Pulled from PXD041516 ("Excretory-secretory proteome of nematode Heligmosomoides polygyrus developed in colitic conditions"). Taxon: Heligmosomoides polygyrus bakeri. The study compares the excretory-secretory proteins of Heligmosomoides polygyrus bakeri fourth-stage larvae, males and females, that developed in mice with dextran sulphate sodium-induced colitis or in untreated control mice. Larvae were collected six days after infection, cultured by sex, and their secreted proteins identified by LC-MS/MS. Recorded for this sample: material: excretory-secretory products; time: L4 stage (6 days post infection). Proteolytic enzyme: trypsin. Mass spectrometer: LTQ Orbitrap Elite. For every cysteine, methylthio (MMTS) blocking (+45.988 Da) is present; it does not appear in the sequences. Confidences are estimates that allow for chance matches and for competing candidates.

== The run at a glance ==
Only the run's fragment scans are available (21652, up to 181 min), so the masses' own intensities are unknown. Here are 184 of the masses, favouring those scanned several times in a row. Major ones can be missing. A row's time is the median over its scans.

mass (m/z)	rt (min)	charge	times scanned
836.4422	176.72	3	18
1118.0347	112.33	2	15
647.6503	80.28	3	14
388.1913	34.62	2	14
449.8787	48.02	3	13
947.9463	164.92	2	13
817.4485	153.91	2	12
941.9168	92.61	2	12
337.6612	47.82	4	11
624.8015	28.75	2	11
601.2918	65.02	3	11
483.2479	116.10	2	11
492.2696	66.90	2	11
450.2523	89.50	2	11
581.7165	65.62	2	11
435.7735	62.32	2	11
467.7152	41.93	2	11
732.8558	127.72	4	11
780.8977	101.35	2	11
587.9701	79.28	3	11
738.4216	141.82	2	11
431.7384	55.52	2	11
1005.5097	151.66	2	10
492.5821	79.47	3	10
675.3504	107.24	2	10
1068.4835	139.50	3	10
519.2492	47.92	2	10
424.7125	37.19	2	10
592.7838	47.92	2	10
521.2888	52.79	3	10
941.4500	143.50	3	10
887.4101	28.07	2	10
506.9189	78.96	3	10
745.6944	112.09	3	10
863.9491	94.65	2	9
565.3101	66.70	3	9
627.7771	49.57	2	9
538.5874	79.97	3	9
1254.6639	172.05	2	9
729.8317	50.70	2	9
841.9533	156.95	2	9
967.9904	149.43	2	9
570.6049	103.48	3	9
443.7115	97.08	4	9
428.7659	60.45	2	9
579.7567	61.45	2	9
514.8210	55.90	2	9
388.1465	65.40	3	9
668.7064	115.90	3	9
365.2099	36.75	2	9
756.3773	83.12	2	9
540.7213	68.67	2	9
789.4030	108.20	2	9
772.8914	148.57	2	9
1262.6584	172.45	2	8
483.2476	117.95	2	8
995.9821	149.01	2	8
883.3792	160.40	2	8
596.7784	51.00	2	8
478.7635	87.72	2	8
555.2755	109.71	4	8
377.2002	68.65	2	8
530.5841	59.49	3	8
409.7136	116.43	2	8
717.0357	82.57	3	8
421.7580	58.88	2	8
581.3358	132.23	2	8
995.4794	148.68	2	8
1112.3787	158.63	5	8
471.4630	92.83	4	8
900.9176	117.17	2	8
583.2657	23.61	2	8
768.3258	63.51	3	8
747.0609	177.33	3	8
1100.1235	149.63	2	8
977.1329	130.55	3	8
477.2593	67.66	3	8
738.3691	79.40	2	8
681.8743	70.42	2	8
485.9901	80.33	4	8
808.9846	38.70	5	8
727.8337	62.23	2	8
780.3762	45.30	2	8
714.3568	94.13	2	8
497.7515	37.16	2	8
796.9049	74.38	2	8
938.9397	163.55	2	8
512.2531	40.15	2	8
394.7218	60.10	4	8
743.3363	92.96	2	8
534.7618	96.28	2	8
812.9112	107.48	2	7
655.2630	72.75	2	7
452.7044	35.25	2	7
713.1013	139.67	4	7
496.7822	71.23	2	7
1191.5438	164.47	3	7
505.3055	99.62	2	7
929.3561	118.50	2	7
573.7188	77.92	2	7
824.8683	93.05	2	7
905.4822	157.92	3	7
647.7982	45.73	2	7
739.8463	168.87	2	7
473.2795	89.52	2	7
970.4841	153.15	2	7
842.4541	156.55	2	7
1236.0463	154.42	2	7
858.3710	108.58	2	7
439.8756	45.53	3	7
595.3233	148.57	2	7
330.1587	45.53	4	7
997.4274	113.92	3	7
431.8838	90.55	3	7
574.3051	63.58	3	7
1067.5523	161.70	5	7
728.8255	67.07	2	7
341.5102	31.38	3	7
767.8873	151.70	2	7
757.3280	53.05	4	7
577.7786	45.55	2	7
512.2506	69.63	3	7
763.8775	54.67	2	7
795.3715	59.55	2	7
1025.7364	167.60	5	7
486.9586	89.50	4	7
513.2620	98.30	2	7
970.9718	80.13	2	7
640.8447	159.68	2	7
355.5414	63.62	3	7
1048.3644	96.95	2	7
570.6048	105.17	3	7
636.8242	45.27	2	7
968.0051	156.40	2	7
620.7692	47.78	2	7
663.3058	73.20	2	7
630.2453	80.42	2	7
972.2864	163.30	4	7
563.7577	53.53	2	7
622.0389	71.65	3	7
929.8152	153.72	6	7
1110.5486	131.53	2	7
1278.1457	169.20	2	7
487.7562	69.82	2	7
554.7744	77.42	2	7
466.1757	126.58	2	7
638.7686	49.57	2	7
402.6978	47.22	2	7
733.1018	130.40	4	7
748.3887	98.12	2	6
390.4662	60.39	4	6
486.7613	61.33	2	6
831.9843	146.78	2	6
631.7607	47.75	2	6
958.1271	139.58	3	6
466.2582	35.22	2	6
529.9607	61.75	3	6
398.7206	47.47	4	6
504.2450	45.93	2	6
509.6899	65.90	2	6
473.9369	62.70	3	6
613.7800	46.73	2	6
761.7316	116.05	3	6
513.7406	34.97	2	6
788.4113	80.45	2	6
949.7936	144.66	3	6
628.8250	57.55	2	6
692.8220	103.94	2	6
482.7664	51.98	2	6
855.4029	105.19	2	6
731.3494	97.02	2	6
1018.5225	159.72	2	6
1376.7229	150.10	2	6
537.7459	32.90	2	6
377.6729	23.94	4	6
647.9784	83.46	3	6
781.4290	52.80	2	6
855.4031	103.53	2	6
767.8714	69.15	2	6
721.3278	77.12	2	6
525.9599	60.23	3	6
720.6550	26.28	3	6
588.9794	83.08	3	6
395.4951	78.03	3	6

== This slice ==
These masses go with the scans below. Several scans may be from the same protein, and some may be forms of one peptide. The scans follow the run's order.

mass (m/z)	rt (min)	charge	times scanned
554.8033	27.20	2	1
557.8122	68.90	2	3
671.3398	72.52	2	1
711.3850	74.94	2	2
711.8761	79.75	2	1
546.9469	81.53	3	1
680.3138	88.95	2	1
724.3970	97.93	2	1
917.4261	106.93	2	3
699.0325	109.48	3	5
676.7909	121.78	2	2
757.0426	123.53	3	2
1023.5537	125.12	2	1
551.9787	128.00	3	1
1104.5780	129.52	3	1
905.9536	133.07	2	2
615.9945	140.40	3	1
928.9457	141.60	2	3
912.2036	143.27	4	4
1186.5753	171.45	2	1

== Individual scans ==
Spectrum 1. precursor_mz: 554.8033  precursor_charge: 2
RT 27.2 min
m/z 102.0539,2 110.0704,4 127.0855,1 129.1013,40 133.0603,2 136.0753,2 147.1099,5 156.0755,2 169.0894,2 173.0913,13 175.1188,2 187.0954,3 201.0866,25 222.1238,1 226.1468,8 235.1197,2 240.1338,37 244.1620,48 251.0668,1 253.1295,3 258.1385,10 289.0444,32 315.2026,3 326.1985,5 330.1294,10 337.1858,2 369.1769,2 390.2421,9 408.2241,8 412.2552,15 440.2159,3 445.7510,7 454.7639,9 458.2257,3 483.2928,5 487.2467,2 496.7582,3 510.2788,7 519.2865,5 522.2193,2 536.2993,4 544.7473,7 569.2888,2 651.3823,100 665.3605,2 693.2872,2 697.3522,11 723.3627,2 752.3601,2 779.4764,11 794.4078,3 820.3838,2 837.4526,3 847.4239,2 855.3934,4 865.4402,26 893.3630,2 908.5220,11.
Ranking:
1. AEEKPAAPAPK	99%
Source protein: Calponin-homology (CH) domain-containing protein (HPBE_LOCUS11884, A0A3P7YPV2)
Peak assignments: y7+ (651.3823) | y1-H2O+ (129.1013) | internal PAA (240.1338) | b9+ (865.4402) | b2+ (201.0866) | y4+ (412.2552) | a2+ (173.0913) | y9+ (908.5220) | y8+ (779.4764) | b7+ (697.3522) | b3+ (330.1294) | y8++ (390.2421) | y9++ (454.7639) | internal PAAPA (408.2241) | y10-H2O++ (510.2788) | y10++ (519.2865) | y7++ (326.1985) | y5+ (483.2928) | b4+ (458.2257) | y3+ (315.2026) | b8+ (794.4078) | b4-H2O+ (440.2159) | b9-H2O+ (847.4239) | Imm-E (102.0539) | internal PAAP (337.1858)

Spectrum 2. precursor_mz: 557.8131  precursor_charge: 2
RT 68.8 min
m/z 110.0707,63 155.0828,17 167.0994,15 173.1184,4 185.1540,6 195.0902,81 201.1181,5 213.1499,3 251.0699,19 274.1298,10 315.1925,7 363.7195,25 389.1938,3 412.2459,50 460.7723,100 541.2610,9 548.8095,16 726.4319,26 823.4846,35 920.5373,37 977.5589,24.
Ranking:
1. HGPPPPPFLR	99%
Source protein: DUF148 domain-containing protein (HPBE_LOCUS15154, A0A183G1Q6)
Peak assignments: y8++ (460.7723) | b2+ (195.0902) | Imm-H (110.0707) | y7++ (412.2459) | y8+ (920.5373) | y7+ (823.4846) | y6+ (726.4319) | y6++ (363.7195) | y9+ (977.5589) | internal GP (155.0828) | precursor-H2O++ (548.8095) | b3-H2O+ (274.1298) | y5++ (315.1925) | b4+ (389.1938)

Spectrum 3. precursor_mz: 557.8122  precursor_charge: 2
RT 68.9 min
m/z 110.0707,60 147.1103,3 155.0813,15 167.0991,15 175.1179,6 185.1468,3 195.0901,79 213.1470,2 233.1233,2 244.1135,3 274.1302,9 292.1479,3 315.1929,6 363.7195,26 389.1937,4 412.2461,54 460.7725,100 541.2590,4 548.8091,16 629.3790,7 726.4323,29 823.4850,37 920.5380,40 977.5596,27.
Same precursor as scan 2 and at about the same time. The peaks in common include scan 2's y5++, y6+, y6++, y7+, y7++, y8+, y8++ and y9+.
Ranking:
1. HGPPPPPFLR	99%
Source protein: DUF148 domain-containing protein (HPBE_LOCUS15154, A0A183G1Q6)
Peak assignments: y8++ (460.7725) | b2+ (195.0901) | Imm-H (110.0707) | y7++ (412.2461) | y8+ (920.5380) | y7+ (823.4850) | y6+ (726.4323) | y9+ (977.5596) | y6++ (363.7195) | precursor-H2O++ (548.8091) | internal GP (155.0813) | b3-H2O+ (274.1302) | y5+ (629.3790) | y1+ (175.1179) | y5++ (315.1929) | b4+ (389.1937)

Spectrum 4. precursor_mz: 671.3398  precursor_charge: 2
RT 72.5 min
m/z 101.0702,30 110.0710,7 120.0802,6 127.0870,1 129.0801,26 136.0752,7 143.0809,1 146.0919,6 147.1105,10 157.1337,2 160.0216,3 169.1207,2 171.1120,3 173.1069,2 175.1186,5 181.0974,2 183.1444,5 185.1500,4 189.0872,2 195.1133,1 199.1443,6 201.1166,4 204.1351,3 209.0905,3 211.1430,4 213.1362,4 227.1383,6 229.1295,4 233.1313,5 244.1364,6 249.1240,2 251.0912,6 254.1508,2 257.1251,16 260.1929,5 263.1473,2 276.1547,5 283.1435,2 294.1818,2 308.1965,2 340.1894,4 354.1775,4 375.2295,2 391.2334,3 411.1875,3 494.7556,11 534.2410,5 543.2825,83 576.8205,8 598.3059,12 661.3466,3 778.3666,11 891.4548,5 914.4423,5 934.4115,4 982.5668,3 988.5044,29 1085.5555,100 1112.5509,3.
Ranking:
1. GAQPPIMIEEEK	99%
Source protein: Chloride intracellular channel exc-4 (A0A183FQR7)
Peak assignments: y9+ (1085.5555) | y9++ (543.2825) | a2+ (101.0702) | y8+ (988.5044) | b3+ (257.1251) | y10-H2O++ (598.3059) | y8++ (494.7556) | y6+ (778.3666) | y1+ (147.1105) | y7+ (891.4548) | y2+ (276.1547) | y4+ (534.2410) | b4+ (354.1775) | internal PI (211.1430) | a3+ (229.1295) | internal PPI (308.1965) | internal PP (195.1133)

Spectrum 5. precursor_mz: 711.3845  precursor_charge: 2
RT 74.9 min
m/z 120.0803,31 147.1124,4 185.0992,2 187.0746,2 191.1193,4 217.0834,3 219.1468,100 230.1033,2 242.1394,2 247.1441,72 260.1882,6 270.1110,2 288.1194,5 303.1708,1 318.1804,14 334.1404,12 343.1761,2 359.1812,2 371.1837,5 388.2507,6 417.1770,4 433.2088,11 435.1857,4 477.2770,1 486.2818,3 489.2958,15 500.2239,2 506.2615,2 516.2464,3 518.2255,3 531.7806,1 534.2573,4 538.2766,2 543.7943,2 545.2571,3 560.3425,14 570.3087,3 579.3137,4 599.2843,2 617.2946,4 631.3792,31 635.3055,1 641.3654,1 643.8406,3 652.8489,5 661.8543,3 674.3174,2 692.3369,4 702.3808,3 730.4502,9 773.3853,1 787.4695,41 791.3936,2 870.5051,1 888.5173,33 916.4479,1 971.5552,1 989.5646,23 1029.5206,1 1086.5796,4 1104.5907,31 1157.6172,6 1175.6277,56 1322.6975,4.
Ranking:
1. VFADTTGVAATQLK	99%
Source protein: Secreted protein (HPBE_LOCUS15233, A0A3P7ZP34)
Peak assignments: a2+ (219.1468) | b2+ (247.1441) | y12+ (1175.6277) | y8+ (787.4695) | y9+ (888.5173) | y6+ (631.3792) | Imm-F (120.0803) | y11+ (1104.5907) | y10+ (989.5646) | b3+ (318.1804) | y5+ (560.3425) | internal FAD (334.1404) | b4+ (433.2088) | y7+ (730.4502) | y12-H2O+ (1157.6172) | internal ADT (288.1194) | y13-H2O++ (652.8489) | b5+ (534.2573) | y1+ (147.1124) | y13+ (1322.6975) | internal FADT (435.1857) | y12-H2O++ (579.3137) | b6-H2O+ (617.2946) | y11-H2O+ (1086.5796) | b5-H2O+ (516.2464) | internal DT (217.0834) | precursor-H2O++ (702.3808) | y10-H2O++ (486.2818) | y13++ (661.8543) | y11-H2O++ (543.7943) | b7-H2O+ (674.3174) | internal ADT-H2O (270.1110) | a5+ (506.2615) | b8+ (791.3936) | b8-H2O+ (773.3853) | y9-H2O+ (870.5051) | b6+ (635.3055) | y10-H2O+ (971.5552)

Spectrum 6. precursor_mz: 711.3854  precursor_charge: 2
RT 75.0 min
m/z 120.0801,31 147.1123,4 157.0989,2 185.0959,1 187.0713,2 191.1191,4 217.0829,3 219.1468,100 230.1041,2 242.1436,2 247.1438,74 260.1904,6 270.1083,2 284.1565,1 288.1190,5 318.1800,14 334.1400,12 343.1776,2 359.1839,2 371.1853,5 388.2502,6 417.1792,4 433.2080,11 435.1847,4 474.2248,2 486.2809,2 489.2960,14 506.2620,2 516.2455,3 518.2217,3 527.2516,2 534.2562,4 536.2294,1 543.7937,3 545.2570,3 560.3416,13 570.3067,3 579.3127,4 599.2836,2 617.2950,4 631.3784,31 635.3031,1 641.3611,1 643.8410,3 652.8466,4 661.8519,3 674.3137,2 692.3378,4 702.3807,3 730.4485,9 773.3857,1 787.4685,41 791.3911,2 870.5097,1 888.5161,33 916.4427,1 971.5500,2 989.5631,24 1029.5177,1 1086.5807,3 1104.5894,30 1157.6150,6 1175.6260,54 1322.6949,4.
The same precursor as scan 5 and at about the same time. Shared peaks include that scan's y7+, y8+, y9+, y10+, y11+, y12+, y13+ and y13++.
Ranking:
1. VFADTTGVAATQLK	99%
Source protein: Secreted protein (HPBE_LOCUS15233, A0A3P7ZP34)
Peak assignments: a2+ (219.1468) | b2+ (247.1438) | y12+ (1175.6260) | y8+ (787.4685) | y9+ (888.5161) | y6+ (631.3784) | Imm-F (120.0801) | y11+ (1104.5894) | y10+ (989.5631) | b3+ (318.1800) | y5+ (560.3416) | internal FAD (334.1400) | b4+ (433.2080) | y7+ (730.4485) | y12-H2O+ (1157.6150) | internal ADT (288.1190) | b5+ (534.2562) | y13-H2O++ (652.8466) | y1+ (147.1123) | y13+ (1322.6949) | internal FADT (435.1847) | b6-H2O+ (617.2950) | y12-H2O++ (579.3127) | internal DT (217.0829) | y11-H2O+ (1086.5807) | b5-H2O+ (516.2455) | precursor-H2O++ (702.3807) | y13++ (661.8519) | y11-H2O++ (543.7937) | b7-H2O+ (674.3137) | a5+ (506.2620) | y10-H2O++ (486.2809) | internal ADT-H2O (270.1083) | internal AD (187.0713) | b8+ (791.3911) | y10-H2O+ (971.5500) | internal GV (157.0989) | b6+ (635.3031) | y9-H2O+ (870.5097) | b8-H2O+ (773.3857)

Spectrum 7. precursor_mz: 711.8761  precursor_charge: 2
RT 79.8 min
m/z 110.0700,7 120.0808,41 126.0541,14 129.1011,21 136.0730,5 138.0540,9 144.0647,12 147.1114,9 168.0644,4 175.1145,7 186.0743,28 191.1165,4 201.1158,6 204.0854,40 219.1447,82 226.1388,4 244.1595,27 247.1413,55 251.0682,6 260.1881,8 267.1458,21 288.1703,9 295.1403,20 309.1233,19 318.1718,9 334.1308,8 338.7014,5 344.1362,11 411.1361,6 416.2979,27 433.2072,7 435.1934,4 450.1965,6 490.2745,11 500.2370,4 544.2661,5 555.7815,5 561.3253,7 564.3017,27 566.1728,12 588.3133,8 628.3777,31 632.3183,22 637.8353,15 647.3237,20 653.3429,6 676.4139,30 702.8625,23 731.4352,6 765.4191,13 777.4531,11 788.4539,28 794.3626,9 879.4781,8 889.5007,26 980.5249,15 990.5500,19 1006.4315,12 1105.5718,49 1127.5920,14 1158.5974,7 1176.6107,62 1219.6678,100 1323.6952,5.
Against scan 6, the neutral mass is about 0.98 Da heavier. Shared peaks include scan 6's b2+, b4+ and y1+. Moved by the same mass: scan 6's y5+ to 561.3253, y7+ to 731.4352, y8+ to 788.4539, y9+ to 889.5007, y10+ to 990.5500.
Ranking:
1. VFADTTGVAATQ(+0.98)LK	90%
Source protein: Secreted protein (HPBE_LOCUS15233, A0A3P7ZP34)
Peak assignments: y12+ (1176.6107) | b2+ (247.1413) | y11+ (1105.5718) | Imm-F (120.0808) | y8+ (788.4539) | y9+ (889.5007) | precursor-H2O++ (702.8625) | y1-H2O+ (129.1011) | y10+ (990.5500) | y1+ (147.1114) | b4+ (433.2072) | y5+ (561.3253) | y12-H2O+ (1158.5974) | y13-H2O++ (653.3429) | y7+ (731.4352) | y13+ (1323.6952)

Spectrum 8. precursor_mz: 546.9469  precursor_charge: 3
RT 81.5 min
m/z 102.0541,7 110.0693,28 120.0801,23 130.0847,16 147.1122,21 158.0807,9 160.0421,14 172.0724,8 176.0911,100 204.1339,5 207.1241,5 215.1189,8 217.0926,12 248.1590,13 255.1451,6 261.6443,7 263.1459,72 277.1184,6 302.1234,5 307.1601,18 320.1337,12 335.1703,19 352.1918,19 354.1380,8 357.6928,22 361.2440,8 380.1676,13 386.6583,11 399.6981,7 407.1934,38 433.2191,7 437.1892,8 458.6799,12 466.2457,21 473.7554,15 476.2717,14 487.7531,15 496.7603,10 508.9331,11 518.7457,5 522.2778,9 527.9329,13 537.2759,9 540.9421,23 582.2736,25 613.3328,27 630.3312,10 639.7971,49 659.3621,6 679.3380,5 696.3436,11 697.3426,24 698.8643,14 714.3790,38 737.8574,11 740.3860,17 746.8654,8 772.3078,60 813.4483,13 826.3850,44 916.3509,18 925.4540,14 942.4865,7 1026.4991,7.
Ranking:
1. GGGAHGIFEVTHDITK	99%
Source protein: Catalase (HPBE_LOCUS21153, A0A3P8CQM1)
Peak assignments: b13++ (639.7971) | b9+ (826.3850) | y6+ (714.3790) | Imm-H (110.0693) | y5+ (613.3328) | b8+ (697.3426) | precursor-H2O+++ (540.9421) | Imm-F (120.0801) | y6++ (357.6928) | y1+ (147.1122) | y1-NH3+ (130.0847) | y4+ (476.2717) | b10+ (925.4540) | y12++ (698.8643) | y7+ (813.4483) | y2+ (248.1590) | b5+ (380.1676) | b15-H2O++ (737.8574) | b14++ (696.3436) | y14+++ (508.9331) | y11++ (630.3312) | y3+ (361.2440) | b6+ (437.1892) | b3+ (172.0724) | internal THD (354.1380) | b15++ (746.8654) | Imm-E (102.0541) | y8+ (942.4865) | b11+ (1026.4991) | internal FE (277.1184) | b8-H2O+ (679.3380)

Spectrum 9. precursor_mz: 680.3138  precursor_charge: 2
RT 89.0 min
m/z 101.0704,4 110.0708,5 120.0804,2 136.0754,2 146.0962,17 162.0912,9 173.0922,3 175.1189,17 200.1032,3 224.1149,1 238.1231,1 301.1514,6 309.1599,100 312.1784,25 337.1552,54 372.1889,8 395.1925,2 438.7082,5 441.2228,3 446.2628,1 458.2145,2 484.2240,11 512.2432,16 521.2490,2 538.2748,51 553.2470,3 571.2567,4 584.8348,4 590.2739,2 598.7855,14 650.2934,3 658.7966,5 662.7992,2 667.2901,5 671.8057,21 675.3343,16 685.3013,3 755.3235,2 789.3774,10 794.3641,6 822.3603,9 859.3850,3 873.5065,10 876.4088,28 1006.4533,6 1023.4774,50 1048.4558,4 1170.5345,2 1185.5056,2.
Ranking: unidentified

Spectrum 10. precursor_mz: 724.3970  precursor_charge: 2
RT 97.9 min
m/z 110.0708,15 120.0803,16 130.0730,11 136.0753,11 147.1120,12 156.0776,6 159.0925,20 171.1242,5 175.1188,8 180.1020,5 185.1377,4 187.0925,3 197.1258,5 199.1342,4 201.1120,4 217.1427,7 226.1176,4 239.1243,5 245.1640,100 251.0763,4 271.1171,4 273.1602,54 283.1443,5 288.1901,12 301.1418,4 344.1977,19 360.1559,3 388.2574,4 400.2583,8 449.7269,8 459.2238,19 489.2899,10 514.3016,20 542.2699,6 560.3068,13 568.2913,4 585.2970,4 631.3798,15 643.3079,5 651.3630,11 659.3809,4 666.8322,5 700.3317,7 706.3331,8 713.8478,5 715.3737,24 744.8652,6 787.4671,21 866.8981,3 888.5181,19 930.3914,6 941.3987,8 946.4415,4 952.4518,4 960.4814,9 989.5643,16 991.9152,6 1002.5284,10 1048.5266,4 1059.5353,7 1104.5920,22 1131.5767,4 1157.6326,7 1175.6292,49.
Relative to scan 6, the neutral mass is about 26.02 Da heavier. Shared peaks include scan 6's y1+, y6+, y8+, y9+, y10+, y11+ and y12+. Shifted by that mass: scan 6's b2+ to 273.1602, b3+ to 344.1977, b4+ to 459.2238.
Ranking:
1. (+26.02)-VFADTTGVAATQLK	80%
Source protein: Secreted protein (HPBE_LOCUS15233, A0A3P7ZP34), if the peptide is right
Peak assignments: a2+ (245.1640) | b2+ (273.1602) | y12+ (1175.6292) | y11+ (1104.5920) | y8+ (787.4671) | y9+ (888.5181) | b3+ (344.1977) | b4+ (459.2238) | y10+ (989.5643) | Imm-F (120.0803) | y6+ (631.3798) | y1+ (147.1120) | b7-H2O+ (700.3317) | b6-H2O+ (643.3079) | y3+ (388.2574)

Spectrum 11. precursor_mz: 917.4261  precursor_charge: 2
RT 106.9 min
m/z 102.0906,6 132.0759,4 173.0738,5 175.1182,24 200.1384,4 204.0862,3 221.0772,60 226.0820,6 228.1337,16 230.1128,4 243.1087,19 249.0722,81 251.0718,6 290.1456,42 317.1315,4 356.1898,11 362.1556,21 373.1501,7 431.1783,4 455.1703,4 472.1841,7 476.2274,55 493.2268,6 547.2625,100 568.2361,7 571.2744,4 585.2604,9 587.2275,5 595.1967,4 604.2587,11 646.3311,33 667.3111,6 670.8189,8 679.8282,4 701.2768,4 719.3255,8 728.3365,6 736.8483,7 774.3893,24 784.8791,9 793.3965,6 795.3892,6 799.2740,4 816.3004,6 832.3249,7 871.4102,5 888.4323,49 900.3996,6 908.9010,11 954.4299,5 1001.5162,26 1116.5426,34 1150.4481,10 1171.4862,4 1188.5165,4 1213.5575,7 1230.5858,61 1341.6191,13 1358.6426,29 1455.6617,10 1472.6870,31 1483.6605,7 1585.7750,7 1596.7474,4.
Ranking:
1. CVLNQNDLNQVAWDR	99%
Source protein: Secreted protein (HPBE_LOCUS15233, A0A3P7ZP34)
Peak assignments: y4+ (547.2625) | b2+ (249.0722) | y10+ (1230.5858) | a2+ (221.0772) | y3+ (476.2274) | y7+ (888.4323) | y2+ (290.1456) | y9+ (1116.5426) | y5+ (646.3311) | y12+ (1472.6870) | y8+ (1001.5162) | y1+ (175.1182) | y6+ (774.3893) | b3+ (362.1556) | internal NQ (243.1087) | internal LN (228.1337) | b5+ (604.2587) | precursor-NH3++ (908.9010) | y12-NH3+ (1455.6617) | y13-NH3++ (784.8791) | y11-H2O++ (670.8189) | y12++ (736.8483) | y10-NH3+ (1213.5575) | internal AWD (373.1501) | y13+ (1585.7750) | y12-NH3++ (728.3365) | y13++ (793.3965) | b7-NH3+ (816.3004) | y7-NH3+ (871.4102) | b5-NH3+ (587.2275) | internal LN-CO (200.1384) | b10+ (1188.5165) | b10-NH3+ (1171.4862) | y11++ (679.8282) | b6-NH3+ (701.2768)

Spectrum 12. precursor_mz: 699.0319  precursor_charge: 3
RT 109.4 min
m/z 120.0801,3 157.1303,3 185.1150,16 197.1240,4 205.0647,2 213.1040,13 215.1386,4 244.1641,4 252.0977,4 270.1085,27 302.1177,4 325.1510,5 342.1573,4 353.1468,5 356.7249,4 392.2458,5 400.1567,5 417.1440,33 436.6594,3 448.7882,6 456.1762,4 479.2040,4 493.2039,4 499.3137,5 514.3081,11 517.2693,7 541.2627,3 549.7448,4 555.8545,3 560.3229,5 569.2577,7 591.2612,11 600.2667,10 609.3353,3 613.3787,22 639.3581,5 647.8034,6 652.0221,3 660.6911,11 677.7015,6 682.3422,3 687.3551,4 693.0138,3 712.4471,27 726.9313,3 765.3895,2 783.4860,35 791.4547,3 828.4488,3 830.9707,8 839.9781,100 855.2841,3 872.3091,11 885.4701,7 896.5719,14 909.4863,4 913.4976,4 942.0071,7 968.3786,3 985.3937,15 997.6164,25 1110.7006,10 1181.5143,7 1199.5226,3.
Ranking:
1. DPGM(+15.99)PEDNILTLAVVNRPK	99%
Source protein: Venom allergen/ancylostoma secreted protein-like 3 isoform 1 (G4XWX0)
Peak assignments: y15++ (839.9781) | y7+ (783.4860) | b4+ (417.1440) | y6+ (712.4471) | b3+ (270.1085) | y9+ (997.6164) | y5+ (613.3787) | b9+ (985.3937) | y8+ (896.5719) | b8+ (872.3091) | y18+++ (660.6911) | y4+ (514.3081) | y10+ (1110.7006) | y15-H2O++ (830.9707) | internal PEDNI (569.2577) | y17++ (942.0071) | b11-H2O+ (1181.5143) | precursor-CH4SO+++ (677.7015) | y8++ (448.7882) | y7++ (392.2458) | y9++ (499.3137) | b4-CH4SO+ (353.1468) | internal PEDN (456.1762) | internal PGM(+15.99) (302.1177) | internal LT (215.1386) | y2+ (244.1641) | y16++ (913.4976) | y6++ (356.7249) | b3-H2O+ (252.0977) | internal PEDNIL (682.3422) | y13++ (726.9313) | b8-NH3+ (855.2841) | y10++ (555.8545) | y14++ (791.4547) | b11+ (1199.5226) | y16+++ (609.3353) | internal GM(+15.99) (205.0647)

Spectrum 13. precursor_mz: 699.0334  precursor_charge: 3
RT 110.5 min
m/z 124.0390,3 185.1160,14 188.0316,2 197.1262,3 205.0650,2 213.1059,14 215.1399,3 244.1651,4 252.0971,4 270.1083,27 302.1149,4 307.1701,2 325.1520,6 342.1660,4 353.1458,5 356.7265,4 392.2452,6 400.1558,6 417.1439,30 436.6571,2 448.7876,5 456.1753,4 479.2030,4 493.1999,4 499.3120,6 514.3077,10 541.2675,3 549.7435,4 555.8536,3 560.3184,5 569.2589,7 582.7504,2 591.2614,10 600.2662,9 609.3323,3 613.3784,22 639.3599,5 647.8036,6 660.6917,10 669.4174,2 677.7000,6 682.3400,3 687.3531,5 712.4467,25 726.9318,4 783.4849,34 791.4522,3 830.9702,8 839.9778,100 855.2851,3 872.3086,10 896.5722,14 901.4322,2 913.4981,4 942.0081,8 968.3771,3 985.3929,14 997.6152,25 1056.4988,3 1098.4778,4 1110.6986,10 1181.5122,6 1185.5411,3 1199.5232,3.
Same precursor as scan 12. Shared peaks include that scan's y10++, y13++, y14++, y15++, y16++, y16+++, y17++ and y18+++.
Ranking:
1. DPGM(+15.99)PEDNILTLAVVNRPK	99%
Source protein: Venom allergen/ancylostoma secreted protein-like 3 isoform 1 (G4XWX0)
Peak assignments: y15++ (839.9778) | y7+ (783.4849) | b4+ (417.1439) | b3+ (270.1083) | y6+ (712.4467) | y9+ (997.6152) | y5+ (613.3784) | b9+ (985.3929) | y8+ (896.5722) | b8+ (872.3086) | y4+ (514.3077) | y10+ (1110.6986) | y18+++ (660.6917) | y15-H2O++ (830.9702) | y17++ (942.0081) | internal PEDNI (569.2589) | b11-H2O+ (1181.5122) | y9++ (499.3120) | y7++ (392.2452) | precursor-CH4SO+++ (677.7000) | b4-CH4SO+ (353.1458) | y8++ (448.7876) | internal PEDN (456.1753) | y16++ (913.4981) | internal PGM(+15.99) (302.1149) | y6++ (356.7265) | y13++ (726.9318) | y2+ (244.1651) | b3-H2O+ (252.0971) | b10+ (1098.4778) | b11+ (1199.5232) | internal PEDNIL (682.3400) | internal LT (215.1399) | y10++ (555.8536) | y14++ (791.4522) | b8-NH3+ (855.2851) | y16+++ (609.3323) | y12++ (669.4174) | internal GM(+15.99) (205.0650)

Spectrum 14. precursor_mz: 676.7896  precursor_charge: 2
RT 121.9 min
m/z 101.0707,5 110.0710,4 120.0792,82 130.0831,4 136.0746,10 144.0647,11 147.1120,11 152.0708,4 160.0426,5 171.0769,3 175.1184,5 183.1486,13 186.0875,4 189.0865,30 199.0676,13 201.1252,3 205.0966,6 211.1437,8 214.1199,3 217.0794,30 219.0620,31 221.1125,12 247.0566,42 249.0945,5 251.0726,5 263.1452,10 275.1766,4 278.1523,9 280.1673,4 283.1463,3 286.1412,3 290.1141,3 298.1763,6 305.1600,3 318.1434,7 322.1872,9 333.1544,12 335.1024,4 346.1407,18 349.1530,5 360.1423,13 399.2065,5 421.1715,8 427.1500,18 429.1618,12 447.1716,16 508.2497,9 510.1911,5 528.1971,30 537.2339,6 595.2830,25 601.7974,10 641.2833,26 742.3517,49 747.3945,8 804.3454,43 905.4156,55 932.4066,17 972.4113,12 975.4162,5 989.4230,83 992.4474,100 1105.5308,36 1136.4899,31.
Ranking:
1. DTFGQYLTCMK	99%
Source protein: Secreted protein (HPBE_LOCUS15233, A0A3P7ZP34)
Peak assignments: y8+ (989.4230) | Imm-F (120.0792) | y6+ (804.3454) | y9+ (1136.4899) | a2+ (189.0865) | b2+ (217.0794) | y4+ (528.1971) | y5+ (641.2833) | y3+ (427.1500) | b3-H2O+ (346.1407) | y7+ (932.4066) | b2-H2O+ (199.0676) | internal FGQ (333.1544) | y1+ (147.1120) | Imm-Y (136.0746) | y2+ (278.1523) | b4+ (421.1715) | internal FG (205.0966) | internal GQY (349.1530) | y4-H2O+ (510.1911) | Imm-Q (101.0707) | internal GQ (186.0875)

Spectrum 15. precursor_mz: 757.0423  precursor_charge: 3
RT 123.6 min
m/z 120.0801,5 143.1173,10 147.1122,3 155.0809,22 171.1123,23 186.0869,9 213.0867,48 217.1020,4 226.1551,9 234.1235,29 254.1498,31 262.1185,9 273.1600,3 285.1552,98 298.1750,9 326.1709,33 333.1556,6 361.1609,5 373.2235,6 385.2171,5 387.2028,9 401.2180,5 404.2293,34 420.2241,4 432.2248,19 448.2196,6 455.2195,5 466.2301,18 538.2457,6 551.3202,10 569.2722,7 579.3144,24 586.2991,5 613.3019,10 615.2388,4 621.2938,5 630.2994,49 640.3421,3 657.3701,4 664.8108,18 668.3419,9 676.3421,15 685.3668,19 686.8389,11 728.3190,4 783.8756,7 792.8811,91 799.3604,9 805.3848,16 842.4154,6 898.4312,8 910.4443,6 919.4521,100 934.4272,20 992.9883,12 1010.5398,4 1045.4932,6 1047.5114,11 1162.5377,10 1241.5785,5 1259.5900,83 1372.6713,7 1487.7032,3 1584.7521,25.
Ranking:
1. VANFPGVPDIPDIEEGSFTHK	99%
Source protein: Secreted protein (HPBE_LOCUS15233, A0A3P7ZP34)
Peak assignments: y17++ (919.4521) | b3+ (285.1552) | y14++ (792.8811) | y11+ (1259.5900) | y11++ (630.2994) | internal PD (213.0867) | a4+ (404.2293) | internal PDI (326.1709) | internal PGV (254.1498) | internal NF-CO (234.1235) | y14+ (1584.7521) | internal PGVPDI (579.3144) | b2+ (171.1123) | internal PG (155.0809) | y8+ (934.4272) | b4+ (432.2248) | b7+ (685.3668) | internal PGVPD (466.2301) | y7+ (805.3848) | y6+ (676.3421) | y18++ (992.9883) | y9+ (1047.5114) | y12++ (686.8389) | a2+ (143.1173) | y10+ (1162.5377) | b7-NH3+ (668.3419) | internal AN (186.0869) | internal NF (262.1185) | y14-H2O++ (783.8756) | y12+ (1372.6713) | b6-NH3+ (569.2722) | y15++ (842.4154) | y17-H2O++ (910.4443) | internal ANF (333.1556) | internal FPGV (401.2180) | y11-H2O++ (621.2938) | y11-H2O+ (1241.5785) | Imm-F (120.0801) | y3+ (385.2171) | b6+ (586.2991) | b10+ (1010.5398) | a7+ (657.3701) | y1+ (147.1122) | y13+ (1487.7032)

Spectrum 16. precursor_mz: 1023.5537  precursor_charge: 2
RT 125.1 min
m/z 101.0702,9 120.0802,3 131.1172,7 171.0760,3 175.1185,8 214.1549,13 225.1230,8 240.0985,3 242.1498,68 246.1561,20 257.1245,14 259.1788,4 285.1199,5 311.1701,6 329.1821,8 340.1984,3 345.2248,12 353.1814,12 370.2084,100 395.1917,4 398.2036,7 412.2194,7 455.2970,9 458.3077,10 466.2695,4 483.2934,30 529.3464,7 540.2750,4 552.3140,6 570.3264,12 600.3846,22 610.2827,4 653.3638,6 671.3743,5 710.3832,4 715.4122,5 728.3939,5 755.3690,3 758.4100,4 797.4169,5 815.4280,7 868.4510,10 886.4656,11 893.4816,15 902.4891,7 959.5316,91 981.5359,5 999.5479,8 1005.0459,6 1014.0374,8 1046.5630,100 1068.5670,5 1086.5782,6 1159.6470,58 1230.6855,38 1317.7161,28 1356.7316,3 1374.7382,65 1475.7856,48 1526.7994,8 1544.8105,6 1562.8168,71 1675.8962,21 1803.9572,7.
Ranking:
1. LQQLSTGSALSPFDAALVAR with an M+1 precursor	99%
Source protein: Cystathionine gamma-lyase (HPBE_LOCUS23502, A0A183GLD3)
Peak assignments: b3+ (370.2084) | y10+ (1046.5630) | y9+ (959.5316) | y16+ (1562.8168) | b2+ (242.1498) | y14+ (1374.7382) | y11+ (1159.6470) | y15+ (1475.7856) | y12+ (1230.6855) | b4+ (483.2934) | y13+ (1317.7161) | y6+ (600.3846) | y17+ (1675.8962) | y2+ (246.1561) | y18-H2O++ (893.4816) | internal QQ (257.1245) | a2+ (214.1549) | y3+ (345.2248) | b5+ (570.3264) | b3-NH3+ (353.1814) | b9+ (886.4656) | b9-H2O+ (868.4510) | y4+ (458.3077) | a4+ (455.2970) | Imm-Q (101.0702) | y1+ (175.1185) | b10+ (999.5479) | internal QLS (329.1821) | b2-NH3+ (225.1230) | y5+ (529.3464) | y18++ (902.4891) | b8+ (815.4280) | y18+ (1803.9572) | internal QLS-H2O (311.1701) | y16-H2O+ (1544.8105) | b5-H2O+ (552.3140) | b11+ (1086.5782) | b6-H2O+ (653.3638) | b8-H2O+ (797.4169) | b11-H2O+ (1068.5670) | b10-H2O+ (981.5359) | y7+ (715.4122) | b7+ (728.3939) | b6+ (671.3743) | b4-NH3+ (466.2695) | b7-H2O+ (710.3832) | Imm-F (120.0802) | y14-H2O+ (1356.7316)

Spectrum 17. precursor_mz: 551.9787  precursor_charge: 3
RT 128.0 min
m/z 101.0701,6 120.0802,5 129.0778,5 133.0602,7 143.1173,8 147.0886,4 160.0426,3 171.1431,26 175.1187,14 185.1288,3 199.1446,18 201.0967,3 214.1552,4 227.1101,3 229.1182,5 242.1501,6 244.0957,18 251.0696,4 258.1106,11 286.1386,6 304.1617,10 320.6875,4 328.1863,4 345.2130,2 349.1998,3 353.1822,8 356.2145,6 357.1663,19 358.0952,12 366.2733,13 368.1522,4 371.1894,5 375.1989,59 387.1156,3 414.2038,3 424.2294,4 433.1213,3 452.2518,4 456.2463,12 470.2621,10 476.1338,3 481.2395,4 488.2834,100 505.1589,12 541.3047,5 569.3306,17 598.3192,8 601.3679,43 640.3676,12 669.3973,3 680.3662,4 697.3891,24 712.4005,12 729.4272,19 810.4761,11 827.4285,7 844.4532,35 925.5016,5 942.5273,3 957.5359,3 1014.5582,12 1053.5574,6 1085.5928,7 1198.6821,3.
Ranking:
1. VVEQLAGIDQLLAER	99%
Source protein: Chloride intracellular channel exc-4 (A0A183FQR7)
Peak assignments: y4+ (488.2834) | y3+ (375.1989) | y5+ (601.3679) | y7+ (844.4532) | b7+ (697.3891) | y6+ (729.4272) | b2+ (199.1446) | b5+ (569.3306) | y1+ (175.1187) | y9+ (1014.5582) | b6+ (640.3676) | b4+ (456.2463) | y6-NH3+ (712.4005) | internal EQ (258.1106) | b8+ (810.4761) | y8-H2O++ (470.2621) | y2+ (304.1617) | y7-NH3+ (827.4285) | y10+ (1085.5928) | b10+ (1053.5574) | internal GID (286.1386) | Imm-Q (101.0701) | internal QL (242.1501) | y6-H2O++ (356.2145) | internal VE (229.1182) | b9+ (925.5016) | b7-NH3+ (680.3662) | b3+ (328.1863) | internal QL-CO (214.1552) | y8+ (957.5359) | a7+ (669.3973) | y11+ (1198.6821) | internal LA (185.1288)

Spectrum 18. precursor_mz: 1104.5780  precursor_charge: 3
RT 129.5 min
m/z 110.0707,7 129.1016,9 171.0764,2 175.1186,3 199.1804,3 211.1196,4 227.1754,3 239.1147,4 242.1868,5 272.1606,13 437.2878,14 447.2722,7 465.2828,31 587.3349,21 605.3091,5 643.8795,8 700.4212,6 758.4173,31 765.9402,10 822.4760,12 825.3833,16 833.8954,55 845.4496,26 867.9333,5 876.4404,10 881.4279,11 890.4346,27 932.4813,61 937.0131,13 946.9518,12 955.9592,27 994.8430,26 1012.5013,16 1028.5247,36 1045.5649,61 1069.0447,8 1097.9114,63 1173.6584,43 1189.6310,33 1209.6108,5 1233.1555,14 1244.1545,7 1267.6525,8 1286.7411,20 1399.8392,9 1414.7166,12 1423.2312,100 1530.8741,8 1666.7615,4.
Ranking: not identified

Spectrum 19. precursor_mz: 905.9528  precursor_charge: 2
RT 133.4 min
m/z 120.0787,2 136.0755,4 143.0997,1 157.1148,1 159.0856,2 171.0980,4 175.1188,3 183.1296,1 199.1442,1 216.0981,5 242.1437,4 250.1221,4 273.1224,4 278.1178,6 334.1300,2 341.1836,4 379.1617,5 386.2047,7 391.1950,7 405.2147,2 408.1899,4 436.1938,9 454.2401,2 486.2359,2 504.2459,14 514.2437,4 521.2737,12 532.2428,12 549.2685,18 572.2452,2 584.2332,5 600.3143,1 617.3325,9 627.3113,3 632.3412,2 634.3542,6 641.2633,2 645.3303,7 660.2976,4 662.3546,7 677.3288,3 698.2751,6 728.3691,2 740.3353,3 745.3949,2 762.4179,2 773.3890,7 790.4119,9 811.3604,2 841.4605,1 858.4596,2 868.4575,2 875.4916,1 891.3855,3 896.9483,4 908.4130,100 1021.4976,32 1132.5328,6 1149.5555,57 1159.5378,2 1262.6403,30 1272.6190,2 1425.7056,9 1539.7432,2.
Ranking:
1. LGTNYIQLPINCPYR	99%
Source protein: Catalase (HPBE_LOCUS21153, A0A3P8CQM1)
Peak assignments: y7+ (908.4130) | y9+ (1149.5555) | y8+ (1021.4976) | y10+ (1262.6403) | b5+ (549.2685) | a5+ (521.2737) | b5-NH3+ (532.2428) | y11+ (1425.7056) | b7+ (790.4119) | internal NYI (391.1950) | b6+ (662.3546) | b7-NH3+ (773.3890) | b6-NH3+ (645.3303) | b4+ (386.2047) | y9-NH3+ (1132.5328) | y5+ (698.2751) | a6+ (634.3542) | y4+ (584.2332) | internal TNY (379.1617) | internal TN (216.0981) | Imm-Y (136.0755) | precursor-H2O++ (896.9483) | internal GTN (273.1224) | y7-NH3+ (891.3855) | y1+ (175.1188) | y6+ (811.3604) | internal YIQ (405.2147) | a7+ (762.4179) | y12+ (1539.7432)

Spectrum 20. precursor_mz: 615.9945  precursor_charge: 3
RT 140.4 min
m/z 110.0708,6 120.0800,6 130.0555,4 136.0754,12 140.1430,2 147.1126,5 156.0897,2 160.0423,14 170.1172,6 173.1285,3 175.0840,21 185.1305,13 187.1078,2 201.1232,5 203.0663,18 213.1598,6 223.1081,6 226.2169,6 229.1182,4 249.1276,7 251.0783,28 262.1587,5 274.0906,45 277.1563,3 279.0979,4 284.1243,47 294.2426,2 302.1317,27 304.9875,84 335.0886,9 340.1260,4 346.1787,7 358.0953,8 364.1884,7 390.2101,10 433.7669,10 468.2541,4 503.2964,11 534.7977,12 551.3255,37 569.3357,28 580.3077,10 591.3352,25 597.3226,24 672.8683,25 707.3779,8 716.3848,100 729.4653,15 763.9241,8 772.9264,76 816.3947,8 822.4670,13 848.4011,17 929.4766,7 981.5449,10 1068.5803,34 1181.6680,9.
Ranking:
1. DSVISYISDHILIQSR	99%
Source protein: Secreted protein (HPBE_LOCUS15233, A0A3P7ZP34)
Peak assignments: y12++ (716.3848) | y13++ (772.9264) | b3-H2O+ (284.1243) | y9+ (1068.5803) | b3+ (302.1317) | y11++ (672.8683) | y10++ (591.3352) | b2+ (203.0663) | y6+ (729.4653) | y14++ (822.4670) | y9++ (534.7977) | Imm-Y (136.0754) | y4+ (503.2964) | y7++ (433.7669) | y3+ (390.2101) | y8+ (981.5449) | y10+ (1181.6680) | y12-H2O++ (707.3779) | y13-H2O++ (763.9241) | internal ISY (364.1884) | internal ISY-H2O (346.1787) | Imm-H (110.0708) | internal VI (213.1598) | internal IS (201.1232) | internal SDH (340.1260) | internal YI (277.1563) | internal IS-CO (173.1285) | internal SV (187.1078)

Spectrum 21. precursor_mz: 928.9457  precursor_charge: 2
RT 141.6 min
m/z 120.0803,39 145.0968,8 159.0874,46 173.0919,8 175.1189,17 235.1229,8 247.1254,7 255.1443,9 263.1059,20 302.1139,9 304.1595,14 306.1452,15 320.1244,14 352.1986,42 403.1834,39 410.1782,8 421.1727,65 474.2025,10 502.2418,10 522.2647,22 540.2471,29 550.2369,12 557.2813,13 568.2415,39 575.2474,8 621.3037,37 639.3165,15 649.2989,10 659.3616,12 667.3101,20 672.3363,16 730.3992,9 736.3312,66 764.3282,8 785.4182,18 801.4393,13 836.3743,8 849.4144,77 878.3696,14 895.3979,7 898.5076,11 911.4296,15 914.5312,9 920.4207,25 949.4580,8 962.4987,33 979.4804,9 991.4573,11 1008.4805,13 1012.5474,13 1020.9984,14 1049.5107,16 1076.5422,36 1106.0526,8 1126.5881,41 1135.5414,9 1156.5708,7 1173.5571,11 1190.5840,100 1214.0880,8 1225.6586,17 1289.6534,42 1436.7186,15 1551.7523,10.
Ranking:
1. TGFDFVNNLIDAM(+15.99)VER	99%
Source protein: Secreted protein (HPBE_LOCUS15233, A0A3P7ZP34)
Peak assignments: y10+ (1190.5840) | y7+ (849.4144) | y6+ (736.3312) | b4+ (421.1727) | y11+ (1289.6534) | y10-CH4SO+ (1126.5881) | b5+ (568.2415) | Imm-F (120.0803) | y5+ (621.3037) | y9+ (1076.5422) | y8+ (962.4987) | a5+ (540.2471) | b6+ (667.3101) | y7-CH4SO+ (785.4182) | y1+ (175.1189) | y11-CH4SO+ (1225.6586) | y6-CH4SO+ (672.3363) | y12+ (1436.7186) | b3+ (306.1452) | a6+ (639.3165) | internal GFD (320.1244) | y2+ (304.1595) | b8-NH3+ (878.3696) | b9+ (1008.4805) | y9-CH4SO+ (1012.5474) | y10-NH3+ (1173.5571) | b9-NH3+ (991.4573) | b6-H2O+ (649.2989) | y13+ (1551.7523) | b7-NH3+ (764.3282) | b8+ (895.3979)

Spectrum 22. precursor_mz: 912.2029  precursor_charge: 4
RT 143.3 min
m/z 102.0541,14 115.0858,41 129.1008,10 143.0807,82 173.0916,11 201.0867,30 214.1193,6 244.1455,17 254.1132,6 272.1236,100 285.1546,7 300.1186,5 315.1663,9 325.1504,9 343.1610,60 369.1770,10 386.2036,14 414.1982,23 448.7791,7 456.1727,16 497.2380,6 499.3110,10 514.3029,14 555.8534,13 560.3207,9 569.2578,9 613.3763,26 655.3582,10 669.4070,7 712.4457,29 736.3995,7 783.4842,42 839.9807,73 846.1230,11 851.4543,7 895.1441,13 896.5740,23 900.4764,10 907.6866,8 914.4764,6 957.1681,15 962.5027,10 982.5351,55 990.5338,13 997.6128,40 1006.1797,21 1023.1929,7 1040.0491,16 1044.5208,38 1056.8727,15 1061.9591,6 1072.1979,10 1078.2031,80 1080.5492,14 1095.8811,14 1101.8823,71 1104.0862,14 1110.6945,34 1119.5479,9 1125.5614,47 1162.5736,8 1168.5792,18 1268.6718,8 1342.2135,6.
Against scan 13, this peptide measures about 1550.70 Da heavier. Shared peaks include that scan's y6+, y7+, y8+, y9+, y9++, y10+, y10++ and y15++.
Ranking:
1. AAEAATDM(+15.99)WFSELKDPGMPEDNILTLAVVNRPK	98%
Source protein: Venom allergen/ancylostoma secreted protein-like 3 isoform 1 (G4XWX0)
Peak assignments: b3+ (272.1236) | b2+ (143.0807) | y28+++ (1078.2031) | y15++ (839.9807) | y29+++ (1101.8823) | b4+ (343.1610) | y18++ (982.5351) | y30+++ (1125.5614) | y7+ (783.4842) | a2+ (115.0858) | y9+ (997.6128) | y27+++ (1044.5208) | y10+ (1110.6945) | internal AE (201.0867) | y6+ (712.4457) | y5+ (613.3763) | b5+ (414.1982) | y8+ (896.5740) | y26+++ (1006.1797) | y31+++ (1168.5792) | y19++ (1040.0491) | internal PEDN (456.1727) | y25+++ (957.1681) | Imm-E (102.0541) | a5+ (386.2036) | y20++ (1104.0862) | y10++ (555.8534) | y24+++ (895.1441) | y23+++ (846.1230) | internal AT (173.0916) | y18+++ (655.3582) | y1-H2O+ (129.1008) | y9++ (499.3110) | a4+ (315.1663) | internal PEDNI (569.2578) | y15+++ (560.3207) | b4-H2O+ (325.1504) | y23++ (1268.6718) | y20+++ (736.3995) | y24++ (1342.2135) | internal VN (214.1193) | b6-H2O+ (497.2380) | b3-H2O+ (254.1132)

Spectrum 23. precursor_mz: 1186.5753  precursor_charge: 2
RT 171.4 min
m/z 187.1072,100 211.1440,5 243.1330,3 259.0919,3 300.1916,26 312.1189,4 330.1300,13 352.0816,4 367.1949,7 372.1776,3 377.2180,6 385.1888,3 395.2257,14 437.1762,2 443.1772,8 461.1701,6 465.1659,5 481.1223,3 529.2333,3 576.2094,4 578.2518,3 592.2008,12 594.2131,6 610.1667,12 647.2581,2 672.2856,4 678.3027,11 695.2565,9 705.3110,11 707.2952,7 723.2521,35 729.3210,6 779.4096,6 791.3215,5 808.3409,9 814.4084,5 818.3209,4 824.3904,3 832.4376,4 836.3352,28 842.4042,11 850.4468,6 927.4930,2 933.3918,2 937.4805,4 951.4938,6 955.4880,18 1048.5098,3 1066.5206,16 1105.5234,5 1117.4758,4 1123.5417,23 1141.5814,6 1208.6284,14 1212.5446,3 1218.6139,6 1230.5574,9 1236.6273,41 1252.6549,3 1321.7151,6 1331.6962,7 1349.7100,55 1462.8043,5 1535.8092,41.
Ranking:
1. EEAMCILPPSLPWTATDGILPA with an M+1 precursor	99%
Source protein: Venom allergen/ancylostoma secreted protein-like 3 isoform 1 (G4XWX0)
Peak assignments: y2+ (187.1072) | y15+ (1535.8092) | b6+ (723.2521) | b7+ (836.3352) | y3+ (300.1916) | internal LPPS (395.2257) | b3+ (330.1300) | b5+ (610.1667) | b11+ (1230.5574) | a7+ (808.3409) | a6+ (695.2565) | y11+ (1141.5814) | b4+ (461.1701) | internal AMCI (465.1659) | internal LP (211.1440) | b7-H2O+ (818.3209) | b3-H2O+ (312.1189) | internal AMC (352.0816) | b10+ (1117.4758) | b11-H2O+ (1212.5446) | internal PWT (385.1888) | b2+ (259.0919) | internal EAMC (481.1223) | b8+ (933.3918)

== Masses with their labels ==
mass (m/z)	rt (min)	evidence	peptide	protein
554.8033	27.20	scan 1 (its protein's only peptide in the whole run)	AEEKPAAPAPK	Calponin-homology (CH) domain-containing protein (A0A3P7YPV2) (rests on one peptide)
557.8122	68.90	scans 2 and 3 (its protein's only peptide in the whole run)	HGPPPPPFLR	DUF148 domain-containing protein (A0A183G1Q6) (rests on one peptide)
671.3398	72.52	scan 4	GAQPPIMIEEEK	Chloride intracellular channel exc-4 (A0A183FQR7)
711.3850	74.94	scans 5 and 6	VFADTTGVAATQLK	Secreted protein (A0A3P7ZP34)
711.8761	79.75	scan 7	VFADTTGVAATQ(+0.98)LK	Secreted protein (A0A3P7ZP34)
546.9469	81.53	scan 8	GGGAHGIFEVTHDITK	Catalase (A0A3P8CQM1)
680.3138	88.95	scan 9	unassigned	-
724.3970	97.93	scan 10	(+26.02)-VFADTTGVAATQLK (uncertain)	Secreted protein (A0A3P7ZP34), if the peptide is right
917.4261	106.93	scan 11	CVLNQNDLNQVAWDR	Secreted protein (A0A3P7ZP34)
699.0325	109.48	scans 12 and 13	DPGM(+15.99)PEDNILTLAVVNRPK	Venom allergen/ancylostoma secreted protein-like 3 isoform 1 (G4XWX0)
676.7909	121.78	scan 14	DTFGQYLTCMK	Secreted protein (A0A3P7ZP34)
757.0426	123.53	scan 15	VANFPGVPDIPDIEEGSFTHK	Secreted protein (A0A3P7ZP34)
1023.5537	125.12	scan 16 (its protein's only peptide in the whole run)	LQQLSTGSALSPFDAALVAR with an M+1 precursor	Cystathionine gamma-lyase (A0A183GLD3) (rests on one peptide)
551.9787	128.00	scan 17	VVEQLAGIDQLLAER	Chloride intracellular channel exc-4 (A0A183FQR7)
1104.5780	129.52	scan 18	unassigned	-
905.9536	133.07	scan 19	LGTNYIQLPINCPYR	Catalase (A0A3P8CQM1)
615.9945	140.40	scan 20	DSVISYISDHILIQSR	Secreted protein (A0A3P7ZP34)
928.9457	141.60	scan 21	TGFDFVNNLIDAM(+15.99)VER	Secreted protein (A0A3P7ZP34)
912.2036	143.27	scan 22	AAEAATDM(+15.99)WFSELKDPGMPEDNILTLAVVNRPK	Venom allergen/ancylostoma secreted protein-like 3 isoform 1 (G4XWX0)
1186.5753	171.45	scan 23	EEAMCILPPSLPWTATDGILPA with an M+1 precursor	Venom allergen/ancylostoma secreted protein-like 3 isoform 1 (G4XWX0)

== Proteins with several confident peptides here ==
- Scans 4 and 17: 2 peptides of Chloride intracellular channel exc-4 (A0A183FQR7). These scans cover residues 39-50 and 127-141 of its 250 residues.
- Scans 5, 6, 7, 11, 14, 15, 20 and 21: 6 peptides of Secreted protein (HPBE_LOCUS15233, A0A3P7ZP34). These scans cover residues 25-35, 74-88, 140-176 and 325-354 of its 366 residues. Scan 10 may belong here too.
- Scans 8 and 19: 2 peptides of Catalase (HPBE_LOCUS21153, A0A3P8CQM1). These scans cover residues 61-76 and 348-362 of its 501 residues.
- Scans 12, 13, 22 and 23: 3 peptides of Venom allergen/ancylostoma secreted protein-like 3 isoform 1 (G4XWX0). These scans cover residues 348-380 and 448-469 of its 469 residues.